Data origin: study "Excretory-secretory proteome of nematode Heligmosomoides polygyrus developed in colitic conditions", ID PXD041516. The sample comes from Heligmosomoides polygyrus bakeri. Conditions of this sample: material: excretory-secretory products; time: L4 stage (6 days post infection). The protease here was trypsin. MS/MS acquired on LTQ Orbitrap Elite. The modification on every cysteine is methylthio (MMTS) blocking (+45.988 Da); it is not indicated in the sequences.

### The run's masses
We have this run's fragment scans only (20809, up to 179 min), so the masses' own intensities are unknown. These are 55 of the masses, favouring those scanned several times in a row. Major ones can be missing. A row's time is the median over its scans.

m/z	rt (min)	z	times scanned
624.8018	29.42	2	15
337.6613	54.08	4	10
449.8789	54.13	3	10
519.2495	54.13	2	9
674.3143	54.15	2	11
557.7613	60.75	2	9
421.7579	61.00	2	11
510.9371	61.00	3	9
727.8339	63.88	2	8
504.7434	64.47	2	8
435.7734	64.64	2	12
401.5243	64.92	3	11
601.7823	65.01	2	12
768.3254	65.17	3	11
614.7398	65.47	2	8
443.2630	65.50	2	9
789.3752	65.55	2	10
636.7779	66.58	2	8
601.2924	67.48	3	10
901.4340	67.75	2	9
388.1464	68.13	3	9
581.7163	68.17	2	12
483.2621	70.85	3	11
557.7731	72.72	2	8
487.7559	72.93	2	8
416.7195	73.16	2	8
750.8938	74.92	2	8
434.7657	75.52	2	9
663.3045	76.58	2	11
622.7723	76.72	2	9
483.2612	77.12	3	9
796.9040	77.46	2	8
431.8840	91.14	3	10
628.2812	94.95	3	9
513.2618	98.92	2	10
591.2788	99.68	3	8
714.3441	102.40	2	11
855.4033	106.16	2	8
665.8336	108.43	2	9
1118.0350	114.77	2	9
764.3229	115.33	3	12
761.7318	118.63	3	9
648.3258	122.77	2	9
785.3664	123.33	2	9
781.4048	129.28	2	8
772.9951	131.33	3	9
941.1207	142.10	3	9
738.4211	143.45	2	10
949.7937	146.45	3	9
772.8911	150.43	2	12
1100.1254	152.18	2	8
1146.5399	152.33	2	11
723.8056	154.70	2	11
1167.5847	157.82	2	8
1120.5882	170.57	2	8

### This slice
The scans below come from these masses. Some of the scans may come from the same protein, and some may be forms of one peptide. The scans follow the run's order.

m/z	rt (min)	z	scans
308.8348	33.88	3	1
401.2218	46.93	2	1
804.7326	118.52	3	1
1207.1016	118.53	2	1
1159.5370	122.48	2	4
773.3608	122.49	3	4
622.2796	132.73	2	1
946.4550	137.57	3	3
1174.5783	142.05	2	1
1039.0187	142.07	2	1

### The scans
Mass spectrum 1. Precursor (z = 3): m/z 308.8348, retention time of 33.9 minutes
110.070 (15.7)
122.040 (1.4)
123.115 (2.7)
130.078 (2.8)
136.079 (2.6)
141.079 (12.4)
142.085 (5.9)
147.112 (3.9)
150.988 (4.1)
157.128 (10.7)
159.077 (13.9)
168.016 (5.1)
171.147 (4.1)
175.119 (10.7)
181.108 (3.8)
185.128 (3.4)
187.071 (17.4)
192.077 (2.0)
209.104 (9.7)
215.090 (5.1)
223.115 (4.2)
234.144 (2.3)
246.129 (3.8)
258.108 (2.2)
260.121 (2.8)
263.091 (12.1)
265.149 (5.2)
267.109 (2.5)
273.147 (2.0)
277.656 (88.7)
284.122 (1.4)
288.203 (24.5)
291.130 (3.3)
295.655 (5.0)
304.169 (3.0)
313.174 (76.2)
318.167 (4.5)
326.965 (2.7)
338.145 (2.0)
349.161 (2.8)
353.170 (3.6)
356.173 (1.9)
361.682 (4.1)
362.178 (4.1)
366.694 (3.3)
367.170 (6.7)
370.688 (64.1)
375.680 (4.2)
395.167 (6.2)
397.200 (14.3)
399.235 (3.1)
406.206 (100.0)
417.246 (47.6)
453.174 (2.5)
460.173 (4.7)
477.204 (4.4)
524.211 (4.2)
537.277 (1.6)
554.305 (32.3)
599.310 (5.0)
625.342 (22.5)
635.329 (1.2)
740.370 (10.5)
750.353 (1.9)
Best candidate: LADERAHL
Chance of being right: 95%
Source protein: IF rod domain-containing protein (HPBE_LOCUS7217, A0A3P7YFP0)
Marked peaks: 110.070: H immonium | 159.077: int(AD-CO) | 181.108: int(AH-CO) | 185.128: b2 | 187.071: int(AD) | 209.104: int(AH) | 304.169: y5-H2O++ | 313.174: y5++ | 361.682: y6-H2O++ | 362.178: y6-NH3++ | 370.688: y6++ | 397.200: b7++ | 406.206: y7++ | 625.342: y5 | 740.370: y6

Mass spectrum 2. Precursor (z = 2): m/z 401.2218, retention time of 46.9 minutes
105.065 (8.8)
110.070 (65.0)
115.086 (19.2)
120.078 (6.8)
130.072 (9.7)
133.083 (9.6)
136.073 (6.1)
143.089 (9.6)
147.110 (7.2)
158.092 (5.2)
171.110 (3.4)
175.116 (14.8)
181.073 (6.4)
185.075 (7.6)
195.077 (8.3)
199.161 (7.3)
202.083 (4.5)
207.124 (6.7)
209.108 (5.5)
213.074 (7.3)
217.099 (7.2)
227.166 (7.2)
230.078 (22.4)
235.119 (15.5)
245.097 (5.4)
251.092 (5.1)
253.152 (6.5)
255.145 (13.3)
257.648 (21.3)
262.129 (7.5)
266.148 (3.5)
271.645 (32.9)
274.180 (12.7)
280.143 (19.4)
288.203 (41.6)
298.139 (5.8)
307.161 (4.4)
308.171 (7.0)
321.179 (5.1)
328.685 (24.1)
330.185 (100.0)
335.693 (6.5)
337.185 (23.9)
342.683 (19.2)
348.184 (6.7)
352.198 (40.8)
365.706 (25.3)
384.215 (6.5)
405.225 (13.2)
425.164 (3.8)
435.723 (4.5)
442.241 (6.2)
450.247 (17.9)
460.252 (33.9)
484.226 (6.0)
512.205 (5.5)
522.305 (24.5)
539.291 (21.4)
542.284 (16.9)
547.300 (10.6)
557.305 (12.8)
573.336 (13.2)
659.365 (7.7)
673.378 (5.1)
Best candidate: AAHGLPHV
Chance of being right: 99%
Source protein: GLOBIN domain-containing protein (HPBE_LOCUS3712, A0A183FC19)
Marked peaks: 110.070: H immonium | 115.086: a2 | 207.124: int(PH-CO) | 235.119: int(PH) | 255.145: y2 | 262.129: b3-H2O | 280.143: b3 | 308.171: int(HGL) | 330.185: y6++ | 342.683: b7++ | 352.198: y3 | 365.706: y7++ | 405.225: int(HGLP) | 450.247: b5 | 522.305: y5 | 547.300: b6 | 659.365: y6

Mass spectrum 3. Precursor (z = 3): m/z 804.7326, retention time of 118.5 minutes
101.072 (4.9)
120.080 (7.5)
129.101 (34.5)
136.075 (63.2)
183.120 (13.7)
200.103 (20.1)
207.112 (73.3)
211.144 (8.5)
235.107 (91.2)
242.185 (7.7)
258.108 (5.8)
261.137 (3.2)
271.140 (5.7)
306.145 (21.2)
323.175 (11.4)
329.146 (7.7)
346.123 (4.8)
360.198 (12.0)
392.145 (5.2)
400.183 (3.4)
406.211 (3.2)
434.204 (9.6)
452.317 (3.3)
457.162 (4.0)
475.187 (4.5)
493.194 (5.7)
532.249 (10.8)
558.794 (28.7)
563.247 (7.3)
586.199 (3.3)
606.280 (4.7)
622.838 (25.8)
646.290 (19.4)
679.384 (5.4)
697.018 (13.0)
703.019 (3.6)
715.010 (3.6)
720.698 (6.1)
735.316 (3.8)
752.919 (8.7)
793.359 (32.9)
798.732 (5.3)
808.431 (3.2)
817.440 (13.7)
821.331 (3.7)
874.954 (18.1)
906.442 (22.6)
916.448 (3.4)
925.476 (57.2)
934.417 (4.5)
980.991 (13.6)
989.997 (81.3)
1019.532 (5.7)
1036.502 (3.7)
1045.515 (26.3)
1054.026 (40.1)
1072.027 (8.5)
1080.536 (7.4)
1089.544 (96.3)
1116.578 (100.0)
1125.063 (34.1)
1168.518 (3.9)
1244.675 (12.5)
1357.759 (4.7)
Best candidate: YAAQETDEFLKPIIFNGDNAR
Chance of being right: 99%
Source protein: phosphoglycerate mutase (2,3-diphosphoglycerate-independent) (HPBE_LOCUS16338, A0A183G4B0)
Marked peaks: 101.072: Q immonium | 120.080: F immonium | 136.075: Y immonium | 200.103: int(AQ) | 207.112: a2 | 211.144: int(PI) | 235.107: b2 | 242.185: int(LK) | 258.108: int(QE) | 271.140: int(AAQ) | 306.145: b3 | 329.146: int(AQE) | 346.123: int(ETD) | 360.198: y3 | 392.145: int(DEF) | 400.183: int(AAQE) | 406.211: a4 | 434.204: b4 | 493.194: int(TDEF) | 532.249: y5 | 558.794: y10++ | 563.247: b5 | 622.838: y11++ | 646.290: y6 | 679.384: y12++ | 703.019: y18+++ | 752.919: y13++ | 793.359: y7 | 798.732: p-H2O+++ | 808.431: y14-H2O++ | 817.440: y14++ | 874.954: y15++ | 906.442: y8 | 925.476: y16++ | 980.991: y17-H2O++ | 989.997: y17++ | 1019.532: y9 | 1045.515: y18-NH3++ | 1054.026: y18++ | 1080.536: y19-H2O++ | 1089.544: y19++ | 1116.578: y10 | 1125.063: y20++ | 1168.518: b10 | 1244.675: y11 | 1357.759: y12

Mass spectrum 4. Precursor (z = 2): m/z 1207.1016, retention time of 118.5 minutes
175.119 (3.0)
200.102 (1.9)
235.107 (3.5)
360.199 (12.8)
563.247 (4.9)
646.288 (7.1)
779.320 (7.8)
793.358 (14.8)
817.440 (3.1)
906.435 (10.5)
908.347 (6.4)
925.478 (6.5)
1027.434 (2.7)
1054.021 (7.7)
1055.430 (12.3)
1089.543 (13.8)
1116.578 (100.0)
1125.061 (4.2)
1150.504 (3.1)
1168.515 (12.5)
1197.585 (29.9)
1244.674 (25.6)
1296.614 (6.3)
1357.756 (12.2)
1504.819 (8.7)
Best candidate: YAAQETDEFLKPIIFNGDNAR with an M+1 precursor
Chance of being right: 99%
Source protein: phosphoglycerate mutase (2,3-diphosphoglycerate-independent) (HPBE_LOCUS16338, A0A183G4B0)
Marked peaks: 175.119: y1 | 200.102: int(AQ) | 235.107: b2 | 360.199: y3 | 563.247: b5 | 646.288: y6 | 779.320: b7 | 793.358: y7 | 817.440: y14++ | 906.435: y8 | 925.478: y16++ | 1027.434: a9 | 1054.021: y18++ | 1055.430: b9 | 1089.543: y19++ | 1116.578: y10 | 1125.061: y20++ | 1150.504: b10-H2O | 1168.515: b10 | 1197.585: p-H2O++ | 1244.674: y11 | 1296.614: b11 | 1357.756: y12 | 1504.819: y13

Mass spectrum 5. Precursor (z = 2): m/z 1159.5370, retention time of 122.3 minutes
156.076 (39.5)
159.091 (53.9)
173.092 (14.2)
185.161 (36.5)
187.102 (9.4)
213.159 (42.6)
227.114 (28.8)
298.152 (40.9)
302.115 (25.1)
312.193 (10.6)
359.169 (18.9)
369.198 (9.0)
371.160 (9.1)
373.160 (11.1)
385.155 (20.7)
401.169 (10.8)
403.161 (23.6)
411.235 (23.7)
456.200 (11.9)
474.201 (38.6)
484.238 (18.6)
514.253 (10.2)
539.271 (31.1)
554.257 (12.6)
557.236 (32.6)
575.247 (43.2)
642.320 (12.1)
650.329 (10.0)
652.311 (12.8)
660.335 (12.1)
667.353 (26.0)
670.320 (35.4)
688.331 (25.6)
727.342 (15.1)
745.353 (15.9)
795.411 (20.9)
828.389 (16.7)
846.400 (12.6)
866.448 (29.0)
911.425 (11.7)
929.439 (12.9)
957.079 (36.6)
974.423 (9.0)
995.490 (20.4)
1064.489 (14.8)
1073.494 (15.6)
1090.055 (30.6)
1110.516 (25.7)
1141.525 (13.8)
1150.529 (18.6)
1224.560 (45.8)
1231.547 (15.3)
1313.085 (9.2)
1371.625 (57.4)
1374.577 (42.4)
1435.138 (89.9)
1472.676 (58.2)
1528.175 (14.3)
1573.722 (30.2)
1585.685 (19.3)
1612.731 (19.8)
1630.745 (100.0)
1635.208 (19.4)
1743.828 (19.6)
Best candidate: TAWDTLGTTFNDEAQQQLAAH
Chance of being right: 99%
Source protein: GLOBIN domain-containing protein (HPBE_LOCUS3712, A0A183FC19)
Marked peaks: 156.076: y1 | 159.091: W immonium | 173.092: b2 | 227.114: y2 | 298.152: y3 | 302.115: int(WD) | 359.169: b3 | 403.161: int(WDT) | 411.235: y4 | 474.201: b4 | 557.236: b5-H2O | 575.247: b5 | 650.329: y6-NH3 | 660.335: a6 | 667.353: y6 | 670.320: b6-H2O | 688.331: b6 | 727.342: b7-H2O | 745.353: b7 | 795.411: y7 | 828.389: b8-H2O | 846.400: b8 | 866.448: y8 | 929.439: b9-H2O | 995.490: y9 | 1064.489: y19-H2O++ | 1073.494: y19++ | 1110.516: y10 | 1150.529: p-H2O++ | 1224.560: y11 | 1371.625: y12 | 1472.676: y13 | 1573.722: y14 | 1612.731: y15-H2O | 1630.745: y15 | 1743.828: y16

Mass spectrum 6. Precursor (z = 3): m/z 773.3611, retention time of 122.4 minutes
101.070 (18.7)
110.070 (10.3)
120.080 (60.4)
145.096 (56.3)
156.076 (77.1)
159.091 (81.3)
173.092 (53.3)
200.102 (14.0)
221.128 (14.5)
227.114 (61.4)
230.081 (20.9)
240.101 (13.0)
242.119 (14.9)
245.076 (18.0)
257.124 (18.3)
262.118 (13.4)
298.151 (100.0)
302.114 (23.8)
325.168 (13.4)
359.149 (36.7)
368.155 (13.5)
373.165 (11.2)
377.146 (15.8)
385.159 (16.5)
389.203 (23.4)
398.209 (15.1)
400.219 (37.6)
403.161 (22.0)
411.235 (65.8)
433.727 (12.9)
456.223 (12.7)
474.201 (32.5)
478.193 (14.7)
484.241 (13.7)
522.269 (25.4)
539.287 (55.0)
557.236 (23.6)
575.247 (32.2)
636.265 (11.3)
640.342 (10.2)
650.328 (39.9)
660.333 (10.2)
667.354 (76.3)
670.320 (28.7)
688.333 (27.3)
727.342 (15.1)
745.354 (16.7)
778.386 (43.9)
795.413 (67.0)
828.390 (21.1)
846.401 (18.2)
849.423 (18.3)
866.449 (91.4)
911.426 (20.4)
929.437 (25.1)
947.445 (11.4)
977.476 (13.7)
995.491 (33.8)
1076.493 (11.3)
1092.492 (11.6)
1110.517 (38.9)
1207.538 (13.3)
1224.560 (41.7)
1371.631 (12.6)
The same neutral mass as scan 5, at another charge and at about the same time. The peaks in common include scan 5's y4, y6, y7, y8, y9, y10, y11 and y12.
Best candidate: TAWDTLGTTFNDEAQQQLAAH
Chance of being right: 99%
Source protein: GLOBIN domain-containing protein (HPBE_LOCUS3712, A0A183FC19)
Marked peaks: 101.070: Q immonium | 110.070: H immonium | 120.080: F immonium | 145.096: a2 | 156.076: y1 | 159.091: W immonium | 173.092: b2 | 200.102: int(AQ) | 227.114: y2 | 245.076: int(DE) | 257.124: int(QQ) | 262.118: int(FN) | 298.151: y3 | 302.114: int(WD) | 377.146: int(FND) | 398.209: y7++ | 403.161: int(WDT) | 411.235: y4 | 433.727: y8++ | 456.223: int(AQQQ) | 474.201: b4 | 478.193: int(TFND) | 522.269: y5-NH3 | 539.287: y5 | 557.236: b5-H2O | 575.247: b5 | 650.328: y6-NH3 | 660.333: a6 | 667.354: y6 | 670.320: b6-H2O | 688.333: b6 | 727.342: b7-H2O | 745.354: b7 | 778.386: y7-NH3 | 795.413: y7 | 828.390: b8-H2O | 846.401: b8 | 849.423: y8-NH3 | 866.449: y8 | 929.437: b9-H2O | 947.445: b9 | 977.476: y9-H2O | 995.491: y9 | 1110.517: y10 | 1207.538: y11-NH3 | 1224.560: y11 | 1371.631: y12

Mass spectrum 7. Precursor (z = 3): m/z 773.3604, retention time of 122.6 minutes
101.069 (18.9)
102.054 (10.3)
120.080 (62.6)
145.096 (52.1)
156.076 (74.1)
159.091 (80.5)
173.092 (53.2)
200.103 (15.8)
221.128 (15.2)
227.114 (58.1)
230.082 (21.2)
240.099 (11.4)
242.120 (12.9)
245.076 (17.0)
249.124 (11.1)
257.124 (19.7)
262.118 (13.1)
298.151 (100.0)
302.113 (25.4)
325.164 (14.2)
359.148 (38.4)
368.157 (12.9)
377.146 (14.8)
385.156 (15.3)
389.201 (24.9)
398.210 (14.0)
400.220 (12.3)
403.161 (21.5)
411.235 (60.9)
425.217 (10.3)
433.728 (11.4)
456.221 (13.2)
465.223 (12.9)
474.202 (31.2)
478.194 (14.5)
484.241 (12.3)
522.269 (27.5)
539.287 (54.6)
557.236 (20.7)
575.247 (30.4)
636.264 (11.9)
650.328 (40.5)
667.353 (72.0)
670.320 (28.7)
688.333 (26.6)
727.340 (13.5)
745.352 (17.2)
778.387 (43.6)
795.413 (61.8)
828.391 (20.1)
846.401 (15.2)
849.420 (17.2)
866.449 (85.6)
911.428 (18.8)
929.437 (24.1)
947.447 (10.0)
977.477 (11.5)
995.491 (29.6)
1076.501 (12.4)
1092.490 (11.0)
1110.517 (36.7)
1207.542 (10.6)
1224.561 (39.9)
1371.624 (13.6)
The same neutral mass as scan 5, at another charge and at about the same time. Shared peaks include that scan's y4, y6, y7, y8, y9, y10, y11 and y12.
Best candidate: TAWDTLGTTFNDEAQQQLAAH
Chance of being right: 99%
Source protein: GLOBIN domain-containing protein (HPBE_LOCUS3712, A0A183FC19)
Marked peaks: 101.069: Q immonium | 102.054: E immonium | 120.080: F immonium | 145.096: a2 | 156.076: y1 | 159.091: W immonium | 173.092: b2 | 200.103: int(AQ) | 221.128: int(TF-CO) | 227.114: y2 | 245.076: int(DE) | 249.124: int(TF) | 257.124: int(QQ) | 262.118: int(FN) | 298.151: y3 | 302.113: int(WD) | 377.146: int(FND) | 398.210: y7++ | 403.161: int(WDT) | 411.235: y4 | 425.217: y8-NH3++ | 433.728: y8++ | 456.221: int(AQQQ) | 474.202: b4 | 478.194: int(TFND) | 522.269: y5-NH3 | 557.236: b5-H2O | 575.247: b5 | 650.328: y6-NH3 | 667.353: y6 | 670.320: b6-H2O | 688.333: b6 | 727.340: b7-H2O | 745.352: b7 | 778.387: y7-NH3 | 795.413: y7 | 828.391: b8-H2O | 846.401: b8 | 849.420: y8-NH3 | 866.449: y8 | 929.437: b9-H2O | 947.447: b9 | 977.477: y9-H2O | 995.491: y9 | 1076.501: b10-H2O | 1110.517: y10 | 1207.542: y11-NH3 | 1224.561: y11 | 1371.624: y12

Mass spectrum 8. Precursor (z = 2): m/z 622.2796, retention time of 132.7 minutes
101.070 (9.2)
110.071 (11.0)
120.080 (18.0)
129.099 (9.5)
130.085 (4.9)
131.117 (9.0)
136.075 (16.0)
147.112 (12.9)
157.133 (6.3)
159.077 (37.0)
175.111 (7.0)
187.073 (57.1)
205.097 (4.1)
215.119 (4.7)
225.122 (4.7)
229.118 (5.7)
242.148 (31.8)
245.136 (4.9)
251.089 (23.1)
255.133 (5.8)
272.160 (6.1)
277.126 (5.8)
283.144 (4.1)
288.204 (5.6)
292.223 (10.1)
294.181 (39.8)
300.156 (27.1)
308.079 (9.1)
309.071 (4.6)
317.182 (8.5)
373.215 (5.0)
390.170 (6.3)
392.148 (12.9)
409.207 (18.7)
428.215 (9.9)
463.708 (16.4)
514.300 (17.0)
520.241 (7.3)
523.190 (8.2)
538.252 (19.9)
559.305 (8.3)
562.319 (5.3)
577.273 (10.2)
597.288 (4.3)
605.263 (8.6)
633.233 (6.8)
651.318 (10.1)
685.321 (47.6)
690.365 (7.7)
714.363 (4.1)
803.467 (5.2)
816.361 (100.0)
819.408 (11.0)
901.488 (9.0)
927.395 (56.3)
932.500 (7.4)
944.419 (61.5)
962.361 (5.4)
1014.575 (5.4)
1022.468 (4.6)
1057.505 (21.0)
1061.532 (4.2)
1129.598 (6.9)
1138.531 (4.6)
Best candidate: DALQMFEDFK
Chance of being right: 90%
Source protein: FoP_duplication domain-containing protein (HPBE_LOCUS19138, A0A183GAR9)
Marked peaks: 101.070: Q immonium | 120.080: F immonium | 130.085: y1-NH3 | 147.112: y1 | 159.077: a2 | 187.073: b2 | 272.160: a3 | 294.181: y2 | 300.156: b3 | 392.148: int(FED) | 409.207: y3 | 428.215: b4 | 463.708: y7-H2O++ | 520.241: y4-H2O | 523.190: int(MFED) | 538.252: y4 | 685.321: y5 | 816.361: y6 | 927.395: y7-NH3 | 944.419: y7 | 1057.505: y8

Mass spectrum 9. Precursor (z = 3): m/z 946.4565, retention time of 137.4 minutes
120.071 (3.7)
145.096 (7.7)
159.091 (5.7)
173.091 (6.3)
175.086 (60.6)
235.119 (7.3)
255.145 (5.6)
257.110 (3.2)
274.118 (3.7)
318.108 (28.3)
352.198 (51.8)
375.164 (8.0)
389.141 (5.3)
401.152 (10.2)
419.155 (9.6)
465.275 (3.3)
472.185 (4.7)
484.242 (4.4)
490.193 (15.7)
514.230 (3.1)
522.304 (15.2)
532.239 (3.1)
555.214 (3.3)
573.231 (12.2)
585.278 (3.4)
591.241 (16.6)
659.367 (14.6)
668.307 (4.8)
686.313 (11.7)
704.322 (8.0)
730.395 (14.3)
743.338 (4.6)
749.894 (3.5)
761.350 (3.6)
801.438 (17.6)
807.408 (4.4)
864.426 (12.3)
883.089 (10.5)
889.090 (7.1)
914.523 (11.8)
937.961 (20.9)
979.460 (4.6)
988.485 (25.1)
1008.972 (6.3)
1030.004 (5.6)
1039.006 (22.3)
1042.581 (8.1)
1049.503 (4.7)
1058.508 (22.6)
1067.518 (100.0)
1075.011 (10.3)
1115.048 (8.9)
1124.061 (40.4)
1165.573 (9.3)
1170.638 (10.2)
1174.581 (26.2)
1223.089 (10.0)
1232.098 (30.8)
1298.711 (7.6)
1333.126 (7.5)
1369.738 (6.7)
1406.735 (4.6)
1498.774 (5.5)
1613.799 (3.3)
Relative to scan 2, this peptide measures about 2035.92 Da heavier. Shared peaks include that scan's y2, y3, y5 and y6.
Best candidate: TAW[+15.9949]DTLGTTFNDEAQQQLAAHGLPHV
Chance of being right: 90%
Source protein: GLOBIN domain-containing protein (HPBE_LOCUS3712, A0A183FC19)
Marked peaks: 145.096: a2 | 159.091: W immonium | 173.091: b2 | 235.119: int(PH) | 255.145: y2 | 274.118: int(AW[+15.9949]) | 318.108: int(W[+15.9949]D) | 352.198: y3 | 375.164: b3 | 419.155: int(W[+15.9949]DT) | 465.275: y4 | 472.185: b4-H2O | 490.193: b4 | 522.304: y5 | 532.239: int(W[+15.9949]DTL) | 573.231: b5-H2O | 591.241: b5 | 659.367: y6 | 686.313: b6-H2O | 704.322: b6 | 730.395: y7 | 743.338: b7-H2O | 749.894: y14++ | 761.350: b7 | 801.438: y8 | 807.408: y15++ | 864.426: y16++ | 889.090: y24+++ | 914.523: y9 | 937.961: y17++ | 988.485: y18++ | 1030.004: y19-H2O++ | 1039.006: y19++ | 1042.581: y10 | 1058.508: y20-H2O++ | 1067.518: y20++ | 1115.048: y21-H2O++ | 1124.061: y21++ | 1165.573: y22-H2O++ | 1170.638: y11 | 1174.581: y22++ | 1223.089: y23-H2O++ | 1232.098: y23++ | 1298.711: y12 | 1333.126: y24++ | 1369.738: y13 | 1498.774: y14 | 1613.799: y15

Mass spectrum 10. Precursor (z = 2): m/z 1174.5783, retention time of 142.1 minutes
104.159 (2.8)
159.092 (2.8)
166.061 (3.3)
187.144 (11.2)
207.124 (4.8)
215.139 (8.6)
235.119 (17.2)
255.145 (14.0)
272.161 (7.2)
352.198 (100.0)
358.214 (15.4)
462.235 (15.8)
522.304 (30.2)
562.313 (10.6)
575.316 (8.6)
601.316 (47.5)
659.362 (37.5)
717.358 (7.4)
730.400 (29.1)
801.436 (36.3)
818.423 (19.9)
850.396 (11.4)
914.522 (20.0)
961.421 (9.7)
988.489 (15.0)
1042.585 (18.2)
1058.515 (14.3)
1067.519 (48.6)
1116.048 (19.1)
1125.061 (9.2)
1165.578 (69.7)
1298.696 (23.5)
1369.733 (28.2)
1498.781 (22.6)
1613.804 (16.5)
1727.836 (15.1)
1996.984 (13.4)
Relative to scan 2, this peptide measures about 1546.71 Da heavier. Recurring here: that scan's y2, y3, y5 and y6. Shifted by that mass, divided by the ion's charge: scan 2's b5 to 1996.984 (b19 here), b7++ to 1116.048 (b21++ here).
Best candidate: TLGTTFNDEAQQQLAAHGLPHV
Chance of being right: 90%
Source protein: GLOBIN domain-containing protein (HPBE_LOCUS3712, A0A183FC19)
Marked peaks: 187.144: a2 | 207.124: int(PH-CO) | 215.139: b2 | 235.119: int(PH) | 255.145: y2 | 272.161: b3 | 352.198: y3 | 522.304: y5 | 659.362: y6 | 717.358: b7-H2O | 730.400: y7 | 801.436: y8 | 850.396: b8 | 914.522: y9 | 961.421: b9-H2O | 988.489: y18++ | 1042.585: y10 | 1058.515: y20-H2O++ | 1067.519: y20++ | 1116.048: b21++ | 1165.578: p-H2O++ | 1298.696: y12 | 1369.733: y13 | 1498.781: y14 | 1613.804: y15 | 1727.836: y16 | 1996.984: b19

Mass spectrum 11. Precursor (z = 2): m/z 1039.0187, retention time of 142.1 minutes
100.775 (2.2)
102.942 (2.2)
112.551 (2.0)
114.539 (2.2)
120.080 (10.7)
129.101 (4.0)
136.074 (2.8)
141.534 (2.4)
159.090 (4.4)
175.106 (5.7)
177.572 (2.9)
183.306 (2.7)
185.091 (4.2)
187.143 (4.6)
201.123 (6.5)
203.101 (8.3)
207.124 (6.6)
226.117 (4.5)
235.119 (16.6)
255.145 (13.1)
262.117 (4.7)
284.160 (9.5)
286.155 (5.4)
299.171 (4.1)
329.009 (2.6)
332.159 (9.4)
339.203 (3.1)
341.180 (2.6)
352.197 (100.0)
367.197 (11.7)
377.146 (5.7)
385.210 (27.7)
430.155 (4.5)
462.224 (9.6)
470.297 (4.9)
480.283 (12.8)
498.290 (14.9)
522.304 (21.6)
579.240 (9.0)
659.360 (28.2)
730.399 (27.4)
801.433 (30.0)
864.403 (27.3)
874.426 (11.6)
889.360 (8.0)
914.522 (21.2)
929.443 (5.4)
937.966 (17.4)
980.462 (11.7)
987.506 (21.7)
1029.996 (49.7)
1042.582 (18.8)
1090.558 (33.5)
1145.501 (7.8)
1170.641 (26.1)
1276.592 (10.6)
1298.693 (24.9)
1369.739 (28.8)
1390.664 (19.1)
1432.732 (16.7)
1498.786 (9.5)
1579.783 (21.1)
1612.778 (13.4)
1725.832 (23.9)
Against scan 10, the neutral mass is about 271.12 Da lighter. Shared peaks include scan 10's y6, y7, y8, y9, y10, y12, y13 and y14. Moved by the same mass: scan 10's b19 to 1725.832 (b16 here).
Best candidate: TTFNDEAQQQLAAHGLPHV
Chance of being right: 90%
Source protein: GLOBIN domain-containing protein (HPBE_LOCUS3712, A0A183FC19)
Marked peaks: 120.080: F immonium | 175.106: a2 | 185.091: b2-H2O | 203.101: b2 | 207.124: int(PH-CO) | 235.119: int(PH) | 255.145: y2 | 262.117: int(FN) | 332.159: b3-H2O | 352.197: y3 | 377.146: int(FND) | 430.155: int(NDEA) | 522.304: y5 | 579.240: b5 | 659.360: y6 | 730.399: y7 | 801.433: y8 | 889.360: b8-H2O | 914.522: y9 | 929.443: y17-NH3++ | 937.966: y17++ | 980.462: b18++ | 1029.996: p-H2O++ | 1042.582: y10 | 1145.501: b10-H2O | 1170.641: y11 | 1276.592: b11 | 1298.693: y12 | 1369.739: y13 | 1498.786: y14 | 1725.832: b16

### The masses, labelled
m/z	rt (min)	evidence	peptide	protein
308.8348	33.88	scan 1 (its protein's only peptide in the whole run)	LADERAHL	IF rod domain-containing protein (A0A3P7YFP0) (rests on one peptide)
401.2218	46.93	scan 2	AAHGLPHV	GLOBIN domain-containing protein (A0A183FC19)
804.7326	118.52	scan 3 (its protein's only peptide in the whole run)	YAAQETDEFLKPIIFNGDNAR	phosphoglycerate mutase (2,3-diphosphoglycerate-independent) (A0A183G4B0) (rests on one peptide)
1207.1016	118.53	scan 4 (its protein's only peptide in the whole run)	YAAQETDEFLKPIIFNGDNAR with an M+1 precursor	phosphoglycerate mutase (2,3-diphosphoglycerate-independent) (A0A183G4B0) (rests on one peptide)
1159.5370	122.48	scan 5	TAWDTLGTTFNDEAQQQLAAH	GLOBIN domain-containing protein (A0A183FC19)
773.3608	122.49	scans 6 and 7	TAWDTLGTTFNDEAQQQLAAH	GLOBIN domain-containing protein (A0A183FC19)
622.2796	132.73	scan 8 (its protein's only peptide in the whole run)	DALQMFEDFK	FoP_duplication domain-containing protein (A0A183GAR9) (rests on one peptide)
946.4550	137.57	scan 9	TAW[+15.9949]DTLGTTFNDEAQQQLAAHGLPHV	GLOBIN domain-containing protein (A0A183FC19)
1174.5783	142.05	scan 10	TLGTTFNDEAQQQLAAHGLPHV	GLOBIN domain-containing protein (A0A183FC19)
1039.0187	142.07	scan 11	TTFNDEAQQQLAAHGLPHV	GLOBIN domain-containing protein (A0A183FC19)

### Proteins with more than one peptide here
- Scans 2, 5, 6, 7, 9, 10 and 11: 5 peptides of GLOBIN domain-containing protein (HPBE_LOCUS3712, A0A183FC19). These scans cover residues 133-158 of its 158 residues.